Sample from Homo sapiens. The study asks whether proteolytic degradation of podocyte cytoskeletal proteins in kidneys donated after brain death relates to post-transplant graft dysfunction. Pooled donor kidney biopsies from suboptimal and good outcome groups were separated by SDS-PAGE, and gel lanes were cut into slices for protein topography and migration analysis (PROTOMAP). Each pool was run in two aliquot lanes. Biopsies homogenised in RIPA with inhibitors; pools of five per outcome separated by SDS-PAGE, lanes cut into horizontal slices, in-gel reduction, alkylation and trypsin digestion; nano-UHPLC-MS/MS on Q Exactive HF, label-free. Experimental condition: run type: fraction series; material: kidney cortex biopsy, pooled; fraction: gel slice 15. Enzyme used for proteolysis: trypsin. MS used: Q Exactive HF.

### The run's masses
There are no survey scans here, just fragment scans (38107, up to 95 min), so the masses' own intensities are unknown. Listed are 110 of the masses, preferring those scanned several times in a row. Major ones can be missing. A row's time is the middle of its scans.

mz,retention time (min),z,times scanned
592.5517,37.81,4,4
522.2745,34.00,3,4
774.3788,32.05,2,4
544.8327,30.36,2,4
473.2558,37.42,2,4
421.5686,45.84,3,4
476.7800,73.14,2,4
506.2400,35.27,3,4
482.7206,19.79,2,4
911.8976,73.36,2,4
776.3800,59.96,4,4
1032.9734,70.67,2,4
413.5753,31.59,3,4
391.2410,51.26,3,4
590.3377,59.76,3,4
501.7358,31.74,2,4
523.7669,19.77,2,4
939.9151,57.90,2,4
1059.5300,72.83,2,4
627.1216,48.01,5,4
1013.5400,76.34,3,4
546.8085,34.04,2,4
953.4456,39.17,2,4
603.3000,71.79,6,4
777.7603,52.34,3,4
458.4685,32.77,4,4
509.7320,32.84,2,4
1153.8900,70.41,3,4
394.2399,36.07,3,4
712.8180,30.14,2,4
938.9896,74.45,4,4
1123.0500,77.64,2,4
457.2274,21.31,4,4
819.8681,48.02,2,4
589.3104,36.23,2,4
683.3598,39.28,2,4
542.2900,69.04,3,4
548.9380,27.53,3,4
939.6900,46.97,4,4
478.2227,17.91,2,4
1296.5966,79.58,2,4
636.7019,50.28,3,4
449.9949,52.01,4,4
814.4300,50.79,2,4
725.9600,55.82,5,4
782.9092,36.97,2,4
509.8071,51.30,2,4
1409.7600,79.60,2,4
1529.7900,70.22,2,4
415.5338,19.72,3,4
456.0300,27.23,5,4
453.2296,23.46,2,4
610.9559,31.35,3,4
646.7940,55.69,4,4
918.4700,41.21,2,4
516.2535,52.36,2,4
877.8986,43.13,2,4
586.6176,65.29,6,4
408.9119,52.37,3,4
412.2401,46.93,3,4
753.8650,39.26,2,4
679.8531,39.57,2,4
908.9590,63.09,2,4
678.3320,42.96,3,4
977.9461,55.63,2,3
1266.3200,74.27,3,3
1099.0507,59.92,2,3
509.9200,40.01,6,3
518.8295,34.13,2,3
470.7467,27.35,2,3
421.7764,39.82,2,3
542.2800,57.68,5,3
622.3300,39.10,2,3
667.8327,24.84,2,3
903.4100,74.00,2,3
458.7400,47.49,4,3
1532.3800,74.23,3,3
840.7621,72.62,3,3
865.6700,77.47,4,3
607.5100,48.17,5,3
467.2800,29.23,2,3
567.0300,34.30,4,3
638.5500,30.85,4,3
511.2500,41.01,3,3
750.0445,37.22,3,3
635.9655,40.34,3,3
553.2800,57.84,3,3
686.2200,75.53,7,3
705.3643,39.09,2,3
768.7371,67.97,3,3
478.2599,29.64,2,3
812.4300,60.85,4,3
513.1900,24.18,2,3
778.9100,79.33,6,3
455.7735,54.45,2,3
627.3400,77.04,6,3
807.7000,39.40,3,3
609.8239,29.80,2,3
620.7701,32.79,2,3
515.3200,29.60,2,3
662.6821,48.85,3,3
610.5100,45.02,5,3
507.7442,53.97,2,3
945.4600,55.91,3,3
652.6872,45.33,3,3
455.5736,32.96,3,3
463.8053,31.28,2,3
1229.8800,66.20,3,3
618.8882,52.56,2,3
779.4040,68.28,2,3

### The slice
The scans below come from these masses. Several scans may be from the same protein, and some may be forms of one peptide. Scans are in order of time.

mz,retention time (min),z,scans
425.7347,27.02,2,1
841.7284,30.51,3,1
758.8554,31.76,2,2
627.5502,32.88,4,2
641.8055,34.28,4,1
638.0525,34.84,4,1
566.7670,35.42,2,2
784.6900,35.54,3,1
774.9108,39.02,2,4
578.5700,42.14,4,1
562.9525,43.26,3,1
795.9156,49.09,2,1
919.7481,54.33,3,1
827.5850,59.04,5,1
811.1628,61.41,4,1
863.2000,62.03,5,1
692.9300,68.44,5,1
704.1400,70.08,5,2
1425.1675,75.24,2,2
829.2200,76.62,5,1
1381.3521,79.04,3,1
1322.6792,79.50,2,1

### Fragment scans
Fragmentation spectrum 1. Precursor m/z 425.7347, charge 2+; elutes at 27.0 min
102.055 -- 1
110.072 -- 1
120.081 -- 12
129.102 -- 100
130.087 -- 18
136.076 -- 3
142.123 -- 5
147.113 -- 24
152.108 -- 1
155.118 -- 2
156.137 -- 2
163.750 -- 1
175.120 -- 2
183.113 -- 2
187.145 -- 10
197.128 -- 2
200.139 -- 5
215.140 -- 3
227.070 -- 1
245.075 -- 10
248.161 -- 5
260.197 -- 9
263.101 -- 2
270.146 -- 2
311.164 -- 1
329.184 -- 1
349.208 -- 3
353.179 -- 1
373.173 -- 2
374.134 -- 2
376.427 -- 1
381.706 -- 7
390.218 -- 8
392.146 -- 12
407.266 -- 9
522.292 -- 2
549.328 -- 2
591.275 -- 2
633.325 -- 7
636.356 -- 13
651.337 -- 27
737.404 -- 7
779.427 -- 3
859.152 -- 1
Best match: AKEDFLK
Assignment confidence: 0.90
Lower-ranked matches: n/a
Explained peaks: 129.102 [y1-H2O]; 651.337 [y5]; 147.113 [y1]; 130.087 [y1-NH3]; 392.146 [EDF internal]; 120.081 [immonium F]; 245.075 [ED internal]; 407.266 [y3]; 260.197 [y2]; 390.218 [y6 2+]; 633.325 [y5-H2O]; 381.706 [y6-NH3 2+]; 200.139 [b2]; 779.427 [y6]; 374.134 [EDF-H2O internal]; 373.173 [KED internal]; 522.292 [y4]; 183.113 [b2-NH3]; 591.275 [b5]; 263.101 [DF internal]; 102.055 [immonium E]; 329.184 [b3]
Likely co-fragmented peptide: LTSSLTTK/2 at m/z 425.75, with 215.140 [b2]; 248.161 [y2]; 349.208 [y3]; 549.328 [y5]; 636.356 [y6]; 737.404 [y7]

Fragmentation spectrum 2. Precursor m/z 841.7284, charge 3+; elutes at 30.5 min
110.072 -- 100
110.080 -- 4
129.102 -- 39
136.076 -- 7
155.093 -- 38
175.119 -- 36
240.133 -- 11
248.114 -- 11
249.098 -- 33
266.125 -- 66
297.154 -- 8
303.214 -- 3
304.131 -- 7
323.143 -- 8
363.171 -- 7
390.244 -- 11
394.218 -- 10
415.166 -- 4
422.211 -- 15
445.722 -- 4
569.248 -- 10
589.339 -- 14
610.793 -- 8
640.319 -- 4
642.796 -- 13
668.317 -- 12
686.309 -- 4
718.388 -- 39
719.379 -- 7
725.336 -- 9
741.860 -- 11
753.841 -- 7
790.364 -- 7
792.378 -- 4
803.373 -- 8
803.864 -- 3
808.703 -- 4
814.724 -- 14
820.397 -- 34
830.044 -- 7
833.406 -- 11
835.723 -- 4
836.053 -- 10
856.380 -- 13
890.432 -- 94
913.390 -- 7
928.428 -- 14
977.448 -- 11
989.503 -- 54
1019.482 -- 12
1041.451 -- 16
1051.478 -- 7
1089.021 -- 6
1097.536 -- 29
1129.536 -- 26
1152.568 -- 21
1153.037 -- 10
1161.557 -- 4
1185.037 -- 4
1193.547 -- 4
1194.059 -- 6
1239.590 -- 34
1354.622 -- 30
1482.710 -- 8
Best match: HQGVM(+15.99)VGMGQKDSYVGDEAQSKR
Assignment confidence: 0.99
Lower-ranked matches: n/a
Explained peaks: 110.072 [immonium H]; 890.432 [y8]; 266.125 [b2]; 989.503 [y9]; 718.388 [y6]; 175.119 [y1]; 1239.590 [y11]; 820.397 [parent-CH4SO 3+]; 249.098 [b2-NH3]; 1354.622 [y12]; 1129.536 [y21 2+]; 1152.568 [y10]; 1041.451 [b10]; 422.211 [b4]; 928.428 [y17 2+]; 589.339 [y5]; 642.796 [b12 2+]; 856.380 [b8]; 1019.482 [y19-CH4SO 2+]; 668.317 [b6]; 741.860 [y13 2+]; 833.406 [y7]; 248.114 [b2-H2O]; 390.244 [y3]; 394.218 [a4]; 836.053 [parent-NH3 3+]; 569.248 [b5]; 725.336 [b7]; 1482.710 [y13]; 323.143 [b3]; 1051.478 [y19 2+]; 363.171 [b7 2+]; 136.076 [immonium Y]; 304.131 [GVM(+15.99) internal]; 913.390 [b9]; 1194.059 [y22 2+ isotope]; 445.722 [y8 2+]; 1185.037 [y22-NH3 2+]; 640.319 [a6]; 835.723 [parent-H2O 3+]; 1161.557 [y22-CH4SO 2+]; 1193.547 [y22 2+]; 792.378 [b8-CH4SO]; 686.309 [b13 2+]; 303.214 [y2]

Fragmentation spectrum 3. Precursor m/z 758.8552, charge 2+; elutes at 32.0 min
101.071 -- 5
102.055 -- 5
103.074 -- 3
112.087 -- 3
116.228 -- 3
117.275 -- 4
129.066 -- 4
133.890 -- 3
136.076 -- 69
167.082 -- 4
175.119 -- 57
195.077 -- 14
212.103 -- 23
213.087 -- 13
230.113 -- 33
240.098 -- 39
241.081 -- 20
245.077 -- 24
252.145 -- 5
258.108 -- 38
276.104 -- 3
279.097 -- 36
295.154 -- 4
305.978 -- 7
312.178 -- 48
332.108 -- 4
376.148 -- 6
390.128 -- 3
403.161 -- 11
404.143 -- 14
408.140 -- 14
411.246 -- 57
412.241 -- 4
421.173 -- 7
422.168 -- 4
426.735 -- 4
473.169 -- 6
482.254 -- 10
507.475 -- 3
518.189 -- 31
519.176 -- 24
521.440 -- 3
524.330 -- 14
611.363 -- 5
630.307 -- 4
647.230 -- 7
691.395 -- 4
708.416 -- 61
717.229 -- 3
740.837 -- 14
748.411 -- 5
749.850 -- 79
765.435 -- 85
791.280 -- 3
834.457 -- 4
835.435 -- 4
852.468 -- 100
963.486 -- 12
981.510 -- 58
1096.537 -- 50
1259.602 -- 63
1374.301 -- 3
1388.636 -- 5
Best match: QEYDESGPSIVHR
Assignment confidence: 0.99
Lower-ranked matches: n/a
Explained peaks: 852.468 [y8]; 765.435 [y7]; 749.850 [parent-H2O 2+]; 136.076 [immonium Y]; 1259.602 [y11]; 708.416 [y6]; 981.510 [y9]; 411.246 [y3]; 175.119 [y1]; 1096.537 [y10]; 312.178 [y2]; 240.098 [b2-H2O]; 258.108 [b2]; 279.097 [YD internal]; 230.113 [a2]; 518.189 [b4-H2O]; 245.077 [DE internal]; 519.176 [b4-NH3]; 241.081 [b2-NH3]; 404.143 [b3-NH3]; 408.140 [EYD internal]; 524.330 [y4]; 403.161 [b3-H2O]; 482.254 [y9-H2O 2+]; 421.173 [b3]; 647.230 [b5-H2O]; 1388.636 [y12]; 101.071 [a1]; 611.363 [y5]; 102.055 [immonium E]; 748.411 [y7-NH3]; 630.307 [y11 2+]; 426.735 [y8 2+]; 332.108 [DES internal]; 835.435 [y8-NH3]; 834.457 [y8-H2O]; 295.154 [y2-NH3]; 791.280 [b7-H2O]; 112.087 [immonium R-NH3]; 390.128 [EYD-H2O internal]

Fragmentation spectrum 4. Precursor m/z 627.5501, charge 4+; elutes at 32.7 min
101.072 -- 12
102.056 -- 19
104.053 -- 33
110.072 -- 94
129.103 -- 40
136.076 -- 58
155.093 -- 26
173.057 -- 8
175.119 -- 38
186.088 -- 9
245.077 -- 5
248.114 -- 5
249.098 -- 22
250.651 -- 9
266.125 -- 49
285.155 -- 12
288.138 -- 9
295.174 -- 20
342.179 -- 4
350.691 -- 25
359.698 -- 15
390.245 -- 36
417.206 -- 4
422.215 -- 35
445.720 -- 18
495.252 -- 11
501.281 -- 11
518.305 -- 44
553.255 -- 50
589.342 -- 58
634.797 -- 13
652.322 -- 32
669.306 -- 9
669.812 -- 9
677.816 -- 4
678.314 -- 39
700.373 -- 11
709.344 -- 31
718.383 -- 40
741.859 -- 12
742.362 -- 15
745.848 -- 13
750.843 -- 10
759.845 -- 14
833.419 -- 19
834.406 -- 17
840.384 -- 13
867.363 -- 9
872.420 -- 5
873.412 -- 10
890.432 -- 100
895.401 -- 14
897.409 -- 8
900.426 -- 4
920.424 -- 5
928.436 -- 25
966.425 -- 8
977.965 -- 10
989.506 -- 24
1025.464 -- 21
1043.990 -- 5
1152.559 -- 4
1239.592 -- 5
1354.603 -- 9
Compared with scan 2, this peptide measures about 15.99 Da lighter. The peaks in common include that scan's y7, y8, y8 2+, y9, y10, y11, y13 2+ and y17 2+. Moved by the same mass: that scan's b5 to 553.255, b6 to 652.322, b7 to 709.344, b8 to 840.384, b9 to 897.409.
Best match: HQGVMVGMGQKDSYVGDEAQSKR
Assignment confidence: 0.99
Lower-ranked matches: n/a
Explained peaks: 890.432 [y8]; 110.072 [immonium H]; 589.342 [y5]; 136.076 [immonium Y]; 553.255 [b5]; 266.125 [b2]; 518.305 [y4]; 718.383 [y6]; 678.314 [b13 2+]; 175.119 [y1]; 390.245 [y3]; 422.215 [b4]; 104.053 [immonium M]; 652.322 [b6]; 709.344 [b7]; 350.691 [y6-H2O 2+]; 928.436 [y17 2+]; 989.506 [y9]; 249.098 [b2-NH3]; 1025.464 [b10]; 295.174 [y5 2+]; 833.419 [y7]; 102.056 [immonium E]; 445.720 [y8 2+]; 834.406 [y15 2+]; 742.362 [y13 2+ isotope]; 359.698 [y6 2+]; 759.845 [b14 2+]; 895.401 [b17 2+]; 840.384 [b8]; 634.797 [b12 2+]; 101.072 [immonium Q]; 285.155 [QGV internal]; 741.859 [y13 2+]; 501.281 [y4-NH3]; 700.373 [y6-H2O]; 495.252 [y9 2+]; 977.965 [y18 2+]; 873.412 [y8-NH3]; 750.843 [b14-H2O 2+]; 250.651 [y4-H2O 2+]; 669.812 [b13-H2O 2+ isotope]; 288.138 [GVM internal]; 669.306 [b13-H2O 2+]; 186.088 [QG internal]; 173.057 [GD internal]; 897.409 [b9]; 1239.592 [y11]; 248.114 [b2-H2O]; 245.077 [DE internal]; 872.420 [y8-H2O]; 677.816 [y12 2+]; 1152.559 [y10]; 417.206 [y7 2+]

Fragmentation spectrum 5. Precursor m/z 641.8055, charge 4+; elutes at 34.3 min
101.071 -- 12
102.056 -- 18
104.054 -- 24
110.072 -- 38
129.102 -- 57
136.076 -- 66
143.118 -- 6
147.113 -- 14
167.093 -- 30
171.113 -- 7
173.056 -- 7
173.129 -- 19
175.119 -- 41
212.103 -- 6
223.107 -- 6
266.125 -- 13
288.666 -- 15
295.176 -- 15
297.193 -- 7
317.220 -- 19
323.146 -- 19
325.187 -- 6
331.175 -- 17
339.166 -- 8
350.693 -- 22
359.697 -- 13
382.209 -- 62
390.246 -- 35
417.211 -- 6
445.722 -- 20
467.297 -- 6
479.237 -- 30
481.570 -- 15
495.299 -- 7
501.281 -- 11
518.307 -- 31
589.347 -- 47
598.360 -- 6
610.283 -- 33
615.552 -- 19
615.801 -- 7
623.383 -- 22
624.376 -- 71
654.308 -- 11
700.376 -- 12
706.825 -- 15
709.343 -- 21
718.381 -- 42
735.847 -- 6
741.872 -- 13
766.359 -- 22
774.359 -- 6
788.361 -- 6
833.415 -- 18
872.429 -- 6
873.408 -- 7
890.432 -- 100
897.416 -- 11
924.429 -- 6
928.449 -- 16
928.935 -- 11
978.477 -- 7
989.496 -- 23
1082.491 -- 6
Best match: H(+57.02)QGVMVGMGQKDSYVGDEAQSKR
Assignment confidence: 0.40
Lower-ranked matches: (+57.02)-HQGVMVGMGQKDSYVGDEAQSKR (0.25); HQGVM(+57.02)VGMGQKDSYVGDEAQSKR (0.05)
These differ only in where the modification sits.
Explained peaks (best match): 890.432 [y8]; 136.076 [immonium Y]; 589.347 [y5]; 718.381 [y6]; 175.119 [y1]; 110.072 [immonium H]; 390.246 [y3]; 610.283 [b5]; 518.307 [y4]; 479.237 [b4]; 167.093 [a1]; 104.054 [immonium M]; 989.496 [y9]; 766.359 [b7]; 350.693 [y6-H2O 2+]; 709.343 [b6]; 445.722 [y8 2+]; 323.146 [b2]; 102.056 [immonium E]; 833.415 [y7]; 928.449 [y17 2+]; 706.825 [b13 2+]; 295.176 [y5 2+]; 359.697 [y6 2+]; 741.872 [y13 2+]; 101.071 [immonium Q]; 700.376 [y6-H2O]; 897.416 [b8]; 501.281 [y4-NH3]; 654.308 [b12-H2O 2+]; 173.056 [GD internal]; 873.408 [y8-NH3]; 1082.491 [b10]; 872.429 [y8-H2O]; 417.211 [y7 2+]; 788.361 [b14 2+]

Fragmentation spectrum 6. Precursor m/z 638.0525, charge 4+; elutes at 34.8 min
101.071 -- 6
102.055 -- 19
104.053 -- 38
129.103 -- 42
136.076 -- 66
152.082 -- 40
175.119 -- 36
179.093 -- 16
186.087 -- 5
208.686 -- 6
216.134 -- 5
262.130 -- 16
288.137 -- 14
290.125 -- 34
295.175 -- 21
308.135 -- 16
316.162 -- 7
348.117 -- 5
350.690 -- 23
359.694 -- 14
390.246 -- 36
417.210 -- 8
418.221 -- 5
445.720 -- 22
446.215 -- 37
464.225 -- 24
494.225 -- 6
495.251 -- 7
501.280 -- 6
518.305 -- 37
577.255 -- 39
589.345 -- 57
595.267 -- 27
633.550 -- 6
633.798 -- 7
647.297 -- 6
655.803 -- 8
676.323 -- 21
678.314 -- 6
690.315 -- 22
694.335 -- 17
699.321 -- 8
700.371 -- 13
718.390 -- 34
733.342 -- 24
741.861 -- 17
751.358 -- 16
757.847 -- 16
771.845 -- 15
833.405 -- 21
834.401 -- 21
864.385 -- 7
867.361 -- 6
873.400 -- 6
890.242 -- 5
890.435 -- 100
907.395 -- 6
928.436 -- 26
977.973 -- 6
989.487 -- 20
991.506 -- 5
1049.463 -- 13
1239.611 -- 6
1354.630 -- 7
Against scan 4, the neutral mass is about 42.01 Da heavier. Recurring here: that scan's y8, y8 2+, y9 2+, y11, y13 2+, y15 2+, y17 2+ and y18 2+. Moved by the same mass: scan 4's b2 to 308.135, b4 to 464.225, b5 to 595.267, b6 to 694.335, b7 to 751.358.
Best match: (+42.01)-HQGVMVGMGQKDSYVGDEAQSKR
Assignment confidence: 0.90
Lower-ranked matches: n/a
Explained peaks: 890.435 [y8]; 136.076 [immonium Y]; 589.345 [y5]; 152.082 [a1]; 577.255 [b5-H2O]; 104.053 [immonium M]; 446.215 [b4-H2O]; 518.305 [y4]; 175.119 [y1]; 390.246 [y3]; 718.390 [y6]; 290.125 [b2-H2O]; 595.267 [b5]; 928.436 [y17 2+]; 464.225 [b4]; 733.342 [b7-H2O]; 350.690 [y6-H2O 2+]; 690.315 [b13-H2O 2+]; 445.720 [y8 2+]; 676.323 [b6-H2O]; 834.401 [y15 2+]; 833.405 [y7]; 295.175 [y5 2+]; 102.055 [immonium E]; 741.861 [y13 2+]; 694.335 [b6]; 308.135 [b2]; 751.358 [b7]; 771.845 [b14-H2O 2+]; 288.137 [GVM internal]; 359.694 [y6 2+]; 1049.463 [b10-H2O]; 700.371 [y6-H2O]; 417.210 [y7 2+]; 699.321 [b13 2+]; 655.803 [b12 2+]; 495.251 [y9 2+]; 633.798 [parent-NH3 4+]; 864.385 [b8-H2O]; 1354.630 [y12]; 873.400 [y8-NH3]; 501.280 [y4-NH3]; 647.297 [b12-NH3 2+]; 633.550 [parent-H2O 4+]; 101.071 [immonium Q]; 494.225 [KDSY internal]; 977.973 [y18 2+]; 907.395 [b17-H2O 2+]; 1239.611 [y11]; 186.087 [QG internal]; 216.134 [SK internal]

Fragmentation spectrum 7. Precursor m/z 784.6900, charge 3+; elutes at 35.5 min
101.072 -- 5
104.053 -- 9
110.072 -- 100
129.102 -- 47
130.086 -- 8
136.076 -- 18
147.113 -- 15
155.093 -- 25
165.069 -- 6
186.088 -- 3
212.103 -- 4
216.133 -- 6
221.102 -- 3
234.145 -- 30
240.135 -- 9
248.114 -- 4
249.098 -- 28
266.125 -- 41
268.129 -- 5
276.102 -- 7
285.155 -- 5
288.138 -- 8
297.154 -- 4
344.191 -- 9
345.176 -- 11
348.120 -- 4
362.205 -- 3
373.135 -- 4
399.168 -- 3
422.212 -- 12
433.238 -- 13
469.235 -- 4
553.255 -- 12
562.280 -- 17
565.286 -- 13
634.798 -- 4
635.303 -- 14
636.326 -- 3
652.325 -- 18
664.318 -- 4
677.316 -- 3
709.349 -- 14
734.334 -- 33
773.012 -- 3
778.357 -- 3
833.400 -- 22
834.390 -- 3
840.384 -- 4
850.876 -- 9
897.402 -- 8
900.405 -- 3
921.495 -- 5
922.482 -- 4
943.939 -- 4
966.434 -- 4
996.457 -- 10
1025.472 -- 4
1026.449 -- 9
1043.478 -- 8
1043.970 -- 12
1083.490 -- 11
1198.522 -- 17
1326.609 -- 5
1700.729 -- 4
Against scan 4, this peptide measures about 155.12 Da lighter. The peaks in common include that scan's b2, b4, b5, b6, b7, b8 and b9. Shifted by that mass, divided by the ion's charge: scan 4's y17 2+ to 850.876 (y16 2+ here), y18 2+ to 900.405 (y17 2+ here).
Best match: HQGVMVGMGQ(+0.98)KDSYVGDEAQSK
Assignment confidence: 0.95
Lower-ranked matches: n/a
Explained peaks: 110.072 [immonium H]; 129.102 [y1-H2O]; 266.125 [b2]; 734.334 [y7]; 234.145 [y2]; 249.098 [b2-NH3]; 833.400 [y8]; 136.076 [immonium Y]; 652.325 [b6]; 1198.522 [y11]; 562.280 [y5]; 147.113 [y1]; 709.349 [b7]; 635.303 [b6-NH3]; 433.238 [y4]; 553.255 [b5]; 1043.970 [y20 2+]; 422.212 [b4]; 1083.490 [y10]; 345.176 [y3-NH3]; 996.457 [y9]; 104.053 [immonium M]; 344.191 [y3-H2O]; 1026.449 [b10]; 850.876 [y16 2+]; 288.138 [GVM internal]; 130.086 [y1-NH3]; 897.402 [b9]; 216.133 [y2-H2O]; 101.072 [immonium Q]; 285.155 [QGV internal]; 1326.609 [y12]; 268.129 [b5-H2O 2+]; 373.135 [GDEA internal]; 840.384 [b8]; 248.114 [b2-H2O]; 1700.729 [y16]; 186.088 [QG internal]; 900.405 [y17 2+]; 677.316 [y6]; 362.205 [y3]

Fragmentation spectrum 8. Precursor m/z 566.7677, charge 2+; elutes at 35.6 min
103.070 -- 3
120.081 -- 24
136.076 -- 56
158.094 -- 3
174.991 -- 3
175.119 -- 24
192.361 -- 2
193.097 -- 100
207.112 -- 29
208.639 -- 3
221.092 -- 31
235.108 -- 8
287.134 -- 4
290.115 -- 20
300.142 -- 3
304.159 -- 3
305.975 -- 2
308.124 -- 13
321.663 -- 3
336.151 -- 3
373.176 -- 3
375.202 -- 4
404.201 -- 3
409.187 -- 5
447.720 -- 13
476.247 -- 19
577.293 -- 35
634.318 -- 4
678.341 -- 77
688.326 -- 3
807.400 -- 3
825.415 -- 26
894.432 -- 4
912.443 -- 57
Best match: GYSFTTTAER
Assignment confidence: 0.99
Lower-ranked matches: n/a
Explained peaks: 193.097 [a2]; 678.341 [y6]; 912.443 [y8]; 136.076 [immonium Y]; 577.293 [y5]; 221.092 [b2]; 207.112 [SF-CO internal]; 825.415 [y7]; 120.081 [immonium F]; 175.119 [y1]; 290.115 [b3-H2O]; 476.247 [y4]; 447.720 [y8-H2O 2+]; 308.124 [b3]; 235.108 [SF internal]; 894.432 [y8-H2O]; 375.202 [y3]; 287.134 [y2-NH3]; 304.159 [y2]; 807.400 [y7-H2O]; 158.094 [y1-NH3]; 404.201 [y7-H2O 2+]

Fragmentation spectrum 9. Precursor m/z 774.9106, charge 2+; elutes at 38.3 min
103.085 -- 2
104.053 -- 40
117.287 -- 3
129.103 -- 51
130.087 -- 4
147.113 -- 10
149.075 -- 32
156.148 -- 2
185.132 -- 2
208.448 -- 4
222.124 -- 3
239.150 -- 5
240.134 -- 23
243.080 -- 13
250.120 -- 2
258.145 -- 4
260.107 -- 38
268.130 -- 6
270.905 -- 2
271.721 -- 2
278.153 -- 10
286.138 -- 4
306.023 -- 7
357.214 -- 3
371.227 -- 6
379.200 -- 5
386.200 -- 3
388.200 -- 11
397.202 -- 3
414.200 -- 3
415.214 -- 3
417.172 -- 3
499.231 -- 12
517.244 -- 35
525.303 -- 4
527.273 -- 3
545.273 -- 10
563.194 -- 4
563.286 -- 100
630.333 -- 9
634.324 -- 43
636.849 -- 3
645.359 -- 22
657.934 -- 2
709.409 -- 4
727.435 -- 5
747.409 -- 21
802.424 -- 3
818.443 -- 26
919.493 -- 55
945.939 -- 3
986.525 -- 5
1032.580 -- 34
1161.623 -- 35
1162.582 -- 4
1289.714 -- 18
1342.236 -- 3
Best match: MQKEITALAPSTMK
Assignment confidence: 0.99
Lower-ranked matches: n/a
Explained peaks: 563.286 [y5]; 919.493 [y9]; 129.103 [y1-H2O]; 634.324 [y6]; 104.053 [immonium M]; 260.107 [b2]; 517.244 [b4]; 1161.623 [y11]; 1032.580 [y10]; 818.443 [y8]; 240.134 [KE-H2O internal]; 645.359 [y12 2+]; 747.409 [y7]; 1289.714 [y12]; 243.080 [b2-NH3]; 499.231 [b4-H2O]; 388.200 [b3]; 147.113 [y1]; 545.273 [y5-H2O]; 278.153 [y2]; 630.333 [b5]; 371.227 [KEI internal]; 268.130 [PST-H2O internal]; 379.200 [y3]; 986.525 [b9]; 258.145 [KE internal]; 286.138 [PST internal]; 130.087 [y1-NH3]; 357.214 [TALA internal]; 802.424 [b7]; 636.849 [y12-NH3 2+]

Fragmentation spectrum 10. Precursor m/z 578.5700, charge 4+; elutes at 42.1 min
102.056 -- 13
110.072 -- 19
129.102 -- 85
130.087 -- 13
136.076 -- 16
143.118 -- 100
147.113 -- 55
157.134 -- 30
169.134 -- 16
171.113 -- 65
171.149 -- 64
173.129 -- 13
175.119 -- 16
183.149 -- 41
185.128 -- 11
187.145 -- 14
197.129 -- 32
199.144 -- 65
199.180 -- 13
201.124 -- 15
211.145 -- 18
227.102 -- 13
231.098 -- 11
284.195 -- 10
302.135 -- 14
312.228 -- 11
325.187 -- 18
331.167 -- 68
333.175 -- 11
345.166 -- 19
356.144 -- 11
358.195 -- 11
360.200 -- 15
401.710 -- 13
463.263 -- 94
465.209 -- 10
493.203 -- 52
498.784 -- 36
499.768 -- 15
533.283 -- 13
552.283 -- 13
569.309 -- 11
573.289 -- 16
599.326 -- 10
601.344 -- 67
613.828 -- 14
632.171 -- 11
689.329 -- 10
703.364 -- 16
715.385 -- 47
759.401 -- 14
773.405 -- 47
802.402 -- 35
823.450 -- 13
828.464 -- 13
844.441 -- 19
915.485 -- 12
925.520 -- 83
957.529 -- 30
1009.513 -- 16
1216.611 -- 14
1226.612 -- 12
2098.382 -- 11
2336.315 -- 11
Best match: VAPEEHPVLLTEAPLNP(+15.99)KANR
Assignment confidence: 0.40
Lower-ranked matches: n/a
Explained peaks: 143.118 [a2]; 463.263 [y8 2+]; 925.520 [y8]; 601.344 [y5]; 171.113 [b2]; 493.203 [PEEH internal]; 715.385 [y6]; 498.784 [y9 2+]; 110.072 [immonium H]; 325.187 [PLN internal]; 175.119 [y1]; 360.200 [y3]; 613.828 [y11 2+]; 302.135 [TEA internal]; 102.056 [immonium E]; 828.464 [y7]; 358.195 [y6 2+]; 356.144 [PEE internal]; 689.329 [PEEHPV internal]

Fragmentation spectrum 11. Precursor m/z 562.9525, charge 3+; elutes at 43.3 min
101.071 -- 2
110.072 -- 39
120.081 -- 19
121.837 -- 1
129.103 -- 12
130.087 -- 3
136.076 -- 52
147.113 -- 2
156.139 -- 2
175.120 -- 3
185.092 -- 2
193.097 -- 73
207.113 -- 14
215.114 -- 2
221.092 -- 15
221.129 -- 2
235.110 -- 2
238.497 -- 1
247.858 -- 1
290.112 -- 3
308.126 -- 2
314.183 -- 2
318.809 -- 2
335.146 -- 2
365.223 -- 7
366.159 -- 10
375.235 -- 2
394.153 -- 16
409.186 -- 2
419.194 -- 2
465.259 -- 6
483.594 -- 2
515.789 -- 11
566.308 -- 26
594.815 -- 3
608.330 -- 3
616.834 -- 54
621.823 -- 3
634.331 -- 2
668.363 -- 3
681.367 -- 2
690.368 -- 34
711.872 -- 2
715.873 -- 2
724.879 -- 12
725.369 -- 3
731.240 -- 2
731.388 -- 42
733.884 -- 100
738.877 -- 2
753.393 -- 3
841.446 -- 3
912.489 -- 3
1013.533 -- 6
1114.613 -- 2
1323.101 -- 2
Relative to scan 8, the neutral mass is about 554.31 Da heavier. Recurring here: scan 8's b2, b3 and y1.
Best match: GYSFTTTAERE(+57.02)IVR
Assignment confidence: 0.50
Lower-ranked matches: n/a
Explained peaks: 733.884 [y12 2+]; 193.097 [a2]; 616.834 [y10 2+]; 136.076 [immonium Y]; 690.368 [y11 2+]; 566.308 [y9 2+]; 120.081 [immonium F]; 221.092 [b2]; 724.879 [y12-H2O 2+]; 515.789 [y8 2+]; 365.223 [y5 2+]; 1013.533 [y8-NH3]; 465.259 [y7 2+]; 841.446 [y6-NH3]; 912.489 [y7-NH3]; 175.120 [y1]; 608.330 [y10-NH3 2+]; 725.369 [y12-NH3 2+]; 290.112 [b3-H2O]; 681.367 [y11-H2O 2+]; 308.126 [b3]

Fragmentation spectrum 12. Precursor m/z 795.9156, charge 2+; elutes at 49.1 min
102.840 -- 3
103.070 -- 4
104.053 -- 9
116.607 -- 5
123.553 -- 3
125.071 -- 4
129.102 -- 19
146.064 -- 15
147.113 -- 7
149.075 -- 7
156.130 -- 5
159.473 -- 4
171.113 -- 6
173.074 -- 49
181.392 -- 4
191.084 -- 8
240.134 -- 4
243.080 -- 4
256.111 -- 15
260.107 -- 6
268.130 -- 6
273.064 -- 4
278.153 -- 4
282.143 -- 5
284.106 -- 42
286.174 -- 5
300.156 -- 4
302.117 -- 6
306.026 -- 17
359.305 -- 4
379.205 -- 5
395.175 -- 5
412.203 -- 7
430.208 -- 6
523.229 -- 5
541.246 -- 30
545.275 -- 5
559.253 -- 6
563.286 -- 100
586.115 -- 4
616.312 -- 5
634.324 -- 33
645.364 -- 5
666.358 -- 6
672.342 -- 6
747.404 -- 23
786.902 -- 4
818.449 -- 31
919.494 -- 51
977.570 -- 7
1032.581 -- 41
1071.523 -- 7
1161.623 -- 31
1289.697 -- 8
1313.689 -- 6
Relative to scan 9, this peptide measures about 42.01 Da heavier. The peaks in common include that scan's y6, y7, y8, y9, y10, y11, y12 and y12 2+. Shifted by that mass: scan 9's b2 to 302.117, b3 to 430.208, b4 to 559.253, b5 to 672.342.
Best match: (+42.01)-MQKEITALAPSTMK
Assignment confidence: 0.75
Lower-ranked matches: n/a
Explained peaks: 563.286 [y5]; 919.494 [y9]; 284.106 [b2-H2O]; 1032.581 [y10]; 634.324 [y6]; 818.449 [y8]; 1161.623 [y11]; 541.246 [b4-H2O]; 747.404 [y7]; 129.102 [y1-H2O]; 146.064 [a1]; 104.053 [immonium M]; 1289.697 [y12]; 412.203 [b3-H2O]; 147.113 [y1]; 430.208 [b3]; 302.117 [b2]; 559.253 [b4]; 672.342 [b5]; 1313.689 [b12]; 645.364 [y12 2+]; 286.174 [ITA internal]; 616.312 [y6-H2O]; 545.275 [y5-H2O]; 379.205 [y3]; 278.153 [y2]; 786.902 [parent-H2O 2+]

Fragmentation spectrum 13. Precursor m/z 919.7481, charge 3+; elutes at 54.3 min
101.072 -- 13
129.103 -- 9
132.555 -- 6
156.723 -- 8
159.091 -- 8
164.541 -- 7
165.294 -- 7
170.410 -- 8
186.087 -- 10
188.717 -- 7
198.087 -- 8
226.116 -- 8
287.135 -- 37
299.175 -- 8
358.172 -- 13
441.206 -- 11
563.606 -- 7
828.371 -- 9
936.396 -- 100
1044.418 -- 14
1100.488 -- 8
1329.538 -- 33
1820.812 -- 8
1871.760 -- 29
Best match: unknown

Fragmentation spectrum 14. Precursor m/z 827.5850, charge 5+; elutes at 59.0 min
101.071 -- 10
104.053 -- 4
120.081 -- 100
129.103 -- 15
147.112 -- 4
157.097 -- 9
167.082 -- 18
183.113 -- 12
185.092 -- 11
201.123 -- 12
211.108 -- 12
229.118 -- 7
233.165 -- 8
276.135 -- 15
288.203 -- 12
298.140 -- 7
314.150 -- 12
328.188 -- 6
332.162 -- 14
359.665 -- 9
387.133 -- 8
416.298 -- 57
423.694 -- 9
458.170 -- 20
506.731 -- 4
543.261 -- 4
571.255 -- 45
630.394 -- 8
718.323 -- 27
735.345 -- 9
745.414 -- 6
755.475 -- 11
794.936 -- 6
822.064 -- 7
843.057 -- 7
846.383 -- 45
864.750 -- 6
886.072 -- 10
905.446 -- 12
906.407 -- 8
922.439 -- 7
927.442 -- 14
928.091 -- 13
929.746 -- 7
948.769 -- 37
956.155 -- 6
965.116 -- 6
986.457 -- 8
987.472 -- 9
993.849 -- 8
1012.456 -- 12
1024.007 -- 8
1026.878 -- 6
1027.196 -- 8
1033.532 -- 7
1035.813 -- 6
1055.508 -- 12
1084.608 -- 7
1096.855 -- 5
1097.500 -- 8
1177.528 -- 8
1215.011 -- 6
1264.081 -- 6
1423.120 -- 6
Best match: C(+57.02)PEALFQPSFLGMESC(+57.02)GIHETTFNSIM(+15.99)KC(+57.02)DVDIRK
Assignment confidence: 0.98
Lower-ranked matches: n/a
Explained peaks: 120.081 [immonium F]; 416.298 [y3]; 571.255 [b5]; 846.383 [b7]; 948.769 [y24 3+]; 718.323 [b6]; 458.170 [b4]; 167.082 [PS-H2O internal]; 276.135 [FQ internal]; 129.103 [y1-H2O]; 332.162 [PSF internal]; 1012.456 [b9-H2O]; 1055.508 [y17 2+]; 314.150 [PSF-H2O internal]; 905.446 [y7]; 201.123 [SI internal]; 183.113 [SI-H2O internal]; 185.092 [PS internal]; 886.072 [y22 3+]; 101.071 [immonium Q]; 157.097 [PS-CO internal]; 986.457 [y25 3+]; 1177.528 [b10]; 630.394 [y5]; 387.133 [b3]; 1033.532 [y8]; 922.439 [y15 2+]; 929.746 [y23 3+]; 298.140 [PEA internal]; 229.118 [DI internal]; 843.057 [y21 3+]; 1264.081 [y21 2+]; 328.188 [VDI internal]; 745.414 [y6]; 1096.855 [y28 3+]; 147.112 [y1]; 543.261 [a5]; 104.053 [immonium M]

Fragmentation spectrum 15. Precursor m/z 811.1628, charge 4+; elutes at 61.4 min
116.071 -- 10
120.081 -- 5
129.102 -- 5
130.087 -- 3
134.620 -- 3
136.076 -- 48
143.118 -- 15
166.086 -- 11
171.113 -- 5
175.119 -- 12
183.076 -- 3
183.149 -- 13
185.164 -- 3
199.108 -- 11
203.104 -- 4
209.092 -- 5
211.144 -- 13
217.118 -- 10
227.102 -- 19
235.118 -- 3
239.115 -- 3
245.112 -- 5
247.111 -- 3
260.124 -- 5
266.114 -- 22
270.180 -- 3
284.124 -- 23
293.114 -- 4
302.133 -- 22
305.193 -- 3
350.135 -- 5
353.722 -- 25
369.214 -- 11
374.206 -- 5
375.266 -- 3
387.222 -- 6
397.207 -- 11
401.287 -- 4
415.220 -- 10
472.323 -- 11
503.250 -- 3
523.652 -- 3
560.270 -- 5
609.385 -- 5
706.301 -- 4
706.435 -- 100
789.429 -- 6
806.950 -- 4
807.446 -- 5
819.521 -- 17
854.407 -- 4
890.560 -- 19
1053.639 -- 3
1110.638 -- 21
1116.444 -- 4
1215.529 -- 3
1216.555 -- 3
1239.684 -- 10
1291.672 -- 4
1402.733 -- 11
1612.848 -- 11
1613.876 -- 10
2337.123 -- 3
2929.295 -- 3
Best match: (+42.01)-TTGIVM(+15.99)DSGDGVTHTVPIYEGYALPHAILR
Assignment confidence: 0.85
Lower-ranked matches: n/a
Explained peaks: 706.435 [y6]; 136.076 [immonium Y]; 353.722 [y6 2+]; 284.124 [b3-H2O]; 302.133 [b3]; 1110.638 [y10]; 227.102 [b2-H2O]; 890.560 [y8]; 819.521 [y7]; 143.118 [GI-CO internal]; 183.149 [PI-CO internal]; 211.144 [PI internal]; 175.119 [y1]; 1402.733 [y12]; 397.207 [b4-H2O]; 472.323 [y4]; 116.071 [a1]; 1239.684 [y11]; 217.118 [a2]; 415.220 [b4]; 387.222 [a4]; 350.135 [YEG internal]; 609.385 [y5]; 807.446 [y14 2+ isotope]; 374.206 [PIY internal]; 171.113 [GI internal]; 560.270 [PIYEG internal]; 245.112 [b2]; 706.301 [b14-H2O 2+]; 806.950 [y14 2+]; 401.287 [y3]; 293.114 [YE internal]; 503.250 [PIYE internal]; 247.111 [VM(+15.99) internal]; 235.118 [PH internal]; 305.193 [y5 2+]; 270.180 [GIV internal]; 1053.639 [y9]; 239.115 [TH internal]

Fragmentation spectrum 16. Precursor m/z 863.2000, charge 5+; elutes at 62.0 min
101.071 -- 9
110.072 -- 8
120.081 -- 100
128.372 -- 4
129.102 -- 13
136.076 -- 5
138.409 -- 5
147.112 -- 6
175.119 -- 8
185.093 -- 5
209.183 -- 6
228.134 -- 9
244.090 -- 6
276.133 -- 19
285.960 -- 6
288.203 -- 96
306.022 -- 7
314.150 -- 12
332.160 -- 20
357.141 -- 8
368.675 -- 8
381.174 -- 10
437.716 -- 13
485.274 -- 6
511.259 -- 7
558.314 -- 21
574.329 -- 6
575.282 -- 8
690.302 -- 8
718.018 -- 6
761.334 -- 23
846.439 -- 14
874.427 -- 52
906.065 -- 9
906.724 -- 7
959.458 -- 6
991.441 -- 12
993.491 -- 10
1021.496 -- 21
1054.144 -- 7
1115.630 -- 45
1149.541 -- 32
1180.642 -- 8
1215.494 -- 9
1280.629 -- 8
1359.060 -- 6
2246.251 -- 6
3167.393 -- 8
Best match: FRC(+57.02)PEALFQPSFLGMESC(+57.02)GIHETTFNSIM(+15.99)KC(+57.02)DVDIR isolated at M+3
Assignment confidence: 0.60
Lower-ranked matches: FRC(+57.02)PEALFQPSFLGMESC(+57.02)GIHETTFN(+0.98)SIM(+15.99)KC(+57.02)DVDIR isolated at M+2 (0.15); FRC(+57.02)PEALFQPC(+57.02)FLGM(+15.99)ESC(+57.02)GIHETTFNSIMKSDVDIR isolated at M+3 (0.05); FRC(+57.02)PEALFQPSFLGM(+15.99)ESC(+57.02)GIHETTFNSIMKC(+57.02)DVDIR isolated at M+3 (0.05)
Explained peaks (best match): 120.081 [immonium F]; 288.203 [y2]; 874.427 [b7]; 1149.541 [b9]; 761.334 [b6]; 1021.496 [b8]; 332.160 [PSF internal]; 276.133 [FQ internal]; 437.716 [b7 2+]; 991.441 [y16 2+]; 314.150 [PSF-H2O internal]; 993.491 [a8]; 381.174 [b6 2+]; 101.071 [immonium Q]; 906.065 [y23 3+]; 175.119 [y1]; 690.302 [b5]; 575.282 [b9 2+]; 110.072 [immonium H]; 511.259 [b8 2+]; 1054.144 [y27 3+]; 485.274 [y4-NH3]; 959.458 [y16-CH4SO 2+]; 718.018 [y18 3+]; 185.093 [PS internal]

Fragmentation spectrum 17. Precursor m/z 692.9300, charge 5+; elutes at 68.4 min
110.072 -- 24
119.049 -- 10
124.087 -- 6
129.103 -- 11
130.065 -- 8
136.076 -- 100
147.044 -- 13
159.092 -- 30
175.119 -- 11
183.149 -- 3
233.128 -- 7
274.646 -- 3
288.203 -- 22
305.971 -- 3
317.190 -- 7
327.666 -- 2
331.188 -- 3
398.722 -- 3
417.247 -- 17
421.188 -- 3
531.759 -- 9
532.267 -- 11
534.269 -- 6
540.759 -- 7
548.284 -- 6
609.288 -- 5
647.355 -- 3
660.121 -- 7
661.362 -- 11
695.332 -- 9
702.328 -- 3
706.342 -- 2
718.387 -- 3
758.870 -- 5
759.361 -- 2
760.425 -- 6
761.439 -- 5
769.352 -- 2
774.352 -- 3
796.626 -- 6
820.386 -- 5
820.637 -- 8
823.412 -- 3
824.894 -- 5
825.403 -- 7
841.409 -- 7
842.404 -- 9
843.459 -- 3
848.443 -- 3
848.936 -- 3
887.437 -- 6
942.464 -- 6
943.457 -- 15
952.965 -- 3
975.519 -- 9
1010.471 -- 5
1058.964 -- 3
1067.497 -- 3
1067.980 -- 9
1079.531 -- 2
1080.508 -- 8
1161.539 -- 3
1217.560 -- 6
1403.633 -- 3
Best match: YPIEHGIVTNW(+15.99)DDMEKIWHHTFYN(+0.98)ELR
Assignment confidence: 0.90
Lower-ranked matches: n/a
Explained peaks: 136.076 [immonium Y]; 159.092 [immonium W]; 110.072 [immonium H]; 288.203 [y2]; 417.247 [y3]; 943.457 [y7]; 532.267 [y4]; 175.119 [y1]; 695.332 [y5]; 1067.980 [y16 2+]; 842.404 [y6]; 531.759 [y8-H2O 2+]; 1080.508 [y8]; 233.128 [a2]; 540.759 [y8 2+]; 534.269 [PIEHG internal]; 887.437 [y13 2+]; 1217.560 [y9]; 1010.471 [y15 2+]; 609.288 [y9 2+]; 758.870 [y11 2+]; 702.328 [y10 2+]; 1058.964 [y16-H2O 2+]; 1403.633 [y10]; 647.355 [PIEHGI internal]; 952.965 [y14 2+]; 1067.497 [y25 3+]

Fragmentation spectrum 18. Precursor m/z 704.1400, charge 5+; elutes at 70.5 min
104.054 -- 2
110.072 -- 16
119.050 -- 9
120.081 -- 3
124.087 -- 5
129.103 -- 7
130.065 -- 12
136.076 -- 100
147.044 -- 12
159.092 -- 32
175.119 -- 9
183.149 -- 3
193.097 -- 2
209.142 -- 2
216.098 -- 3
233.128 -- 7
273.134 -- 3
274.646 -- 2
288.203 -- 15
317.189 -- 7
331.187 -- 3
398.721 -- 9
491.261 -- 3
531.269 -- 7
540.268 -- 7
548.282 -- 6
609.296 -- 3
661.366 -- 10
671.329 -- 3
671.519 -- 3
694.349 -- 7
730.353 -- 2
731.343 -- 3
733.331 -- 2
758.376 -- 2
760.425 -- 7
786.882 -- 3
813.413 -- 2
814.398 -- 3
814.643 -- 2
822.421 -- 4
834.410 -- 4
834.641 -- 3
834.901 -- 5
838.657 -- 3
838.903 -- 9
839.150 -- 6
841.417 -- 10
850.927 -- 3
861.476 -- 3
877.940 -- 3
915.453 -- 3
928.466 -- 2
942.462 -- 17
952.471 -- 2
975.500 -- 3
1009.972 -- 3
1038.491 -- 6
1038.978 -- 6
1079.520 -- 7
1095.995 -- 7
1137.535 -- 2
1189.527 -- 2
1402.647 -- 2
Best match: YPIEHGIVTNW(+15.99)DDMEKIWH(+57.02)HTFYNELR
Assignment confidence: 0.30
Lower-ranked matches: n/a
Explained peaks: 136.076 [immonium Y]; 159.092 [immonium W]; 942.462 [y7]; 110.072 [immonium H]; 288.203 [y2]; 841.417 [y6]; 175.119 [y1]; 1079.520 [y8]; 233.128 [a2]; 540.268 [y8 2+]; 531.269 [y8-H2O 2+]; 1095.995 [y16 2+]; 694.349 [y5]; 1038.491 [y15 2+]; 915.453 [y13 2+]; 120.081 [immonium F]; 216.098 [TN internal]; 671.519 [y26 5+]; 786.882 [y11 2+]; 850.927 [y12 2+]; 104.054 [immonium M]; 730.353 [y10 2+]

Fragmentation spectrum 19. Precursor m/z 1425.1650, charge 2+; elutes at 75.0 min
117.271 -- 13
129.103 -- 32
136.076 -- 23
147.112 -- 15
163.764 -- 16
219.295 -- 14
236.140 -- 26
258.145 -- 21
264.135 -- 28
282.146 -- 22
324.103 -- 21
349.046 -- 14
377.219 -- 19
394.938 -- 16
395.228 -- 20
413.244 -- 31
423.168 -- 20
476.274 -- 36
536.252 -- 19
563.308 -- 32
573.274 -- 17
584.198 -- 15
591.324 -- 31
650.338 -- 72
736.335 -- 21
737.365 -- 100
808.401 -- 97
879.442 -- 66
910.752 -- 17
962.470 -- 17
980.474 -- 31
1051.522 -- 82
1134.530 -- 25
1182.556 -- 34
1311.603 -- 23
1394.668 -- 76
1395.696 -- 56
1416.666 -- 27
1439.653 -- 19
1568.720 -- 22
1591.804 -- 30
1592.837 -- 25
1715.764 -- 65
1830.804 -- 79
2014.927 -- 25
Best match: EK(+42.01)LC(+57.02)YVALDFEQEMATAASSSSLEK
Assignment confidence: 0.75
Lower-ranked matches: n/a
Explained peaks: 737.365 [y7]; 808.401 [y8]; 1051.522 [y11]; 1830.804 [y17]; 650.338 [y6]; 879.442 [y9]; 1715.764 [y16]; 476.274 [y4]; 1182.556 [y12]; 563.308 [y5]; 129.103 [y1-H2O]; 980.474 [y10]; 413.244 [b3]; 1416.666 [parent-NH3 2+]; 2014.927 [y19]; 1134.530 [b9]; 1311.603 [y13]; 136.076 [immonium Y]; 1568.720 [y15]; 282.146 [b2-H2O]; 324.103 [C(+57.02)Y internal]; 736.335 [b5]; 258.145 [y2-H2O]; 423.168 [C(+57.02)YV internal]; 395.228 [b3-H2O]; 1439.653 [y14]; 536.252 [LC(+57.02)YV internal]; 573.274 [b4]; 962.470 [y10-H2O]; 147.112 [y1]

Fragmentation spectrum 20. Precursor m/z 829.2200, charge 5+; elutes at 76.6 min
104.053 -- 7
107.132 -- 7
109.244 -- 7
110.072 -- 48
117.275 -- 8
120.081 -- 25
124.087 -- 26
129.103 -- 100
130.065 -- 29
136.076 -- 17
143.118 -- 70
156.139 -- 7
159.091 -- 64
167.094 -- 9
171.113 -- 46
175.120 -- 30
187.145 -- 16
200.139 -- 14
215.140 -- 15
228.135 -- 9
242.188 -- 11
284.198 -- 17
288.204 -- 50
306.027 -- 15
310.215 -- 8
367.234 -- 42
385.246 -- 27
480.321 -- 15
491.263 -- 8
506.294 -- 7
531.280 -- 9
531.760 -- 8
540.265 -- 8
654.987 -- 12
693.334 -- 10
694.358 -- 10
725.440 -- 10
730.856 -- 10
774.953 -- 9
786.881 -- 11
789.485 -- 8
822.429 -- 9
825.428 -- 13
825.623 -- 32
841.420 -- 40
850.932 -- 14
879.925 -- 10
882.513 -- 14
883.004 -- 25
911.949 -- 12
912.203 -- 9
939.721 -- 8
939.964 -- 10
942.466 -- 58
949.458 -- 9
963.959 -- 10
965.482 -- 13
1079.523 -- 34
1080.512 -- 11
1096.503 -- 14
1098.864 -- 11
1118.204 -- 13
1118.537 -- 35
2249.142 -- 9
Best match: no peptide assigned

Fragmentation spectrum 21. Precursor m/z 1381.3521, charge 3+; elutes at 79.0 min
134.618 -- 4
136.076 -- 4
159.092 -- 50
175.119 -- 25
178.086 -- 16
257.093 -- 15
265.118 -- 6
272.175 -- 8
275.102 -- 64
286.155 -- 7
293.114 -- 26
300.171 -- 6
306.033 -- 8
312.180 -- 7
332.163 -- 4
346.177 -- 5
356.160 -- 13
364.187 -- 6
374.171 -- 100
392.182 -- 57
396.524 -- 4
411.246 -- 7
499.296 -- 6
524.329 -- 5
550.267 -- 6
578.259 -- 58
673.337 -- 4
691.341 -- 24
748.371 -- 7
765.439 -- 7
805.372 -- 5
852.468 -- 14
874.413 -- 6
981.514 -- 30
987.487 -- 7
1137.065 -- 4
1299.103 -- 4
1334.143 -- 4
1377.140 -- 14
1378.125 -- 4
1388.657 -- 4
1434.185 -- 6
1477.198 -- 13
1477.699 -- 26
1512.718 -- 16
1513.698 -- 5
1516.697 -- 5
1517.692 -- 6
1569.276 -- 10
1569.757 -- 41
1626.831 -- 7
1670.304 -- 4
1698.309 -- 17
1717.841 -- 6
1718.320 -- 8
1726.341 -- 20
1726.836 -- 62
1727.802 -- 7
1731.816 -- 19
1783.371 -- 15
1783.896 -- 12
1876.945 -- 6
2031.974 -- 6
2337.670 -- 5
Against scan 3, the neutral mass is about 2625.34 Da heavier. Recurring here: scan 3's y1, y2, y3, y4, y7, y8, y9 and y12.
Best match: (+42.01)-YSVWIGGSILASLSTFQQMWISKQEYDESGPSIVHR
Assignment confidence: 0.85
Lower-ranked matches: n/a
Explained peaks: 374.171 [b3-H2O]; 275.102 [b2-H2O]; 1726.836 [y31 2+ isotope]; 578.259 [b4]; 392.182 [b3]; 159.092 [immonium W]; 981.514 [y9]; 1477.699 [y25 2+ isotope]; 293.114 [b2]; 175.119 [y1]; 691.341 [b5]; 1726.341 [y31 2+]; 1731.816 [y15]; 1512.718 [y26 2+]; 178.086 [a1]; 1377.140 [y23 2+]; 852.468 [y8]; 1477.198 [y25 2+]; 1569.276 [y27 2+]; 272.175 [WI-CO internal]; 748.371 [b6]; 312.180 [y2]; 765.439 [y7]; 987.487 [b9-H2O]; 411.246 [y3]; 286.155 [VW internal]; 874.413 [b8-H2O]; 300.171 [WI internal]; 550.267 [a4]; 364.187 [a3]; 1717.841 [b30 2+]; 1517.692 [y13 isotope]; 265.118 [a2]; 1516.697 [y13]; 805.372 [b7]; 524.329 [y4]; 673.337 [b5-H2O]; 1388.657 [y12]; 136.076 [immonium Y]

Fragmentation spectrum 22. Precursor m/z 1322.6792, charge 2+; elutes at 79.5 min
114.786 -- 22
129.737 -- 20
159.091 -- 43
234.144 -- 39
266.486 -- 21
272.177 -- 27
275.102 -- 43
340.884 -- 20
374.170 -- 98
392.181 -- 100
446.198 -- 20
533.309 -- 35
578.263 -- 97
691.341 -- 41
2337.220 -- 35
Best match: (+42.01)-YSVWIGGSILASLSTFQQMWISK
Assignment confidence: 0.40
Lower-ranked matches: n/a
Explained peaks: 392.181 [b3]; 374.170 [b3-H2O]; 578.263 [b4]; 275.102 [b2-H2O]; 159.091 [immonium W]; 691.341 [b5]; 234.144 [y2]; 533.309 [y4]

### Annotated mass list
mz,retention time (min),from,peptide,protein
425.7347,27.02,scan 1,AKEDFLK,PRKACA (or a close relative)
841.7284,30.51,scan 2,HQGVM(+15.99)VGMGQKDSYVGDEAQSKR,ACTB (or a close relative)
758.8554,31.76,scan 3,QEYDESGPSIVHR,ACTB (or a close relative)
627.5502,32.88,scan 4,HQGVMVGMGQKDSYVGDEAQSKR,ACTB (or a close relative)
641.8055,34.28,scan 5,H(+57.02)QGVMVGMGQKDSYVGDEAQSKR (only a guess),"ACTB (or a close relative), if the peptide is right"
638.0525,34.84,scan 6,(+42.01)-HQGVMVGMGQKDSYVGDEAQSKR,ACTB (or a close relative)
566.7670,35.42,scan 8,GYSFTTTAER,ACTB (or a close relative)
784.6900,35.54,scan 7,HQGVMVGMGQ(+0.98)KDSYVGDEAQSK,ACTB (or a close relative)
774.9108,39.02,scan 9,MQKEITALAPSTMK,ACTB (or a close relative)
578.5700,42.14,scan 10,VAPEEHPVLLTEAPLNP(+15.99)KANR (only a guess),"ACTB (or a close relative), if the peptide is right"
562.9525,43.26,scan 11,GYSFTTTAERE(+57.02)IVR (uncertain),"ACTB (or a close relative), if the peptide is right"
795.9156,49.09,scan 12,(+42.01)-MQKEITALAPSTMK (uncertain),"ACTB (or a close relative), if the peptide is right"
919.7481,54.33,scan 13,unlabelled,-
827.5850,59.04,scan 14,C(+57.02)PEALFQPSFLGMESC(+57.02)GIHETTFNSIM(+15.99)KC(+57.02)DVDIRK,ACTB (or a close relative)
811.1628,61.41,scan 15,(+42.01)-TTGIVM(+15.99)DSGDGVTHTVPIYEGYALPHAILR,ACTB (or a close relative)
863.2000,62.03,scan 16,FRC(+57.02)PEALFQPSFLGMESC(+57.02)GIHETTFNSIM(+15.99)KC(+57.02)DVDIR isolated at M+3 (uncertain),"ACTB (or a close relative), if the peptide is right"
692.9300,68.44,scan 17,YPIEHGIVTNW(+15.99)DDMEKIWHHTFYN(+0.98)ELR,ACTB (or a close relative)
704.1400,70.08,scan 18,YPIEHGIVTNW(+15.99)DDMEKIWH(+57.02)HTFYNELR (only a guess),"ACTB (or a close relative), if the peptide is right"
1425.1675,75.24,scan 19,EK(+42.01)LC(+57.02)YVALDFEQEMATAASSSSLEK (uncertain),"ACTB (or a close relative), if the peptide is right"
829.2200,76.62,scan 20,unlabelled,-
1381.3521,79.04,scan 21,(+42.01)-YSVWIGGSILASLSTFQQMWISKQEYDESGPSIVHR,ACTB (or a close relative)
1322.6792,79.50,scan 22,(+42.01)-YSVWIGGSILASLSTFQQMWISK (only a guess),"ACTB (or a close relative), if the peptide is right"

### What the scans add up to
- Scans 2, 3, 4, 6, 7, 8, 9, 14, 15, 17 and 21: 9 peptides of Actin, cytoplasmic 1 (ACTB, P60709). These scans cover residues 40-62, 69-95, 148-177, 197-206, 257-291, 313-326 and 337-372 of its 375 residues. Each could also come from a close relative. Scans 5, 10, 11, 12, 16, 18, 19 and 22 may belong here too.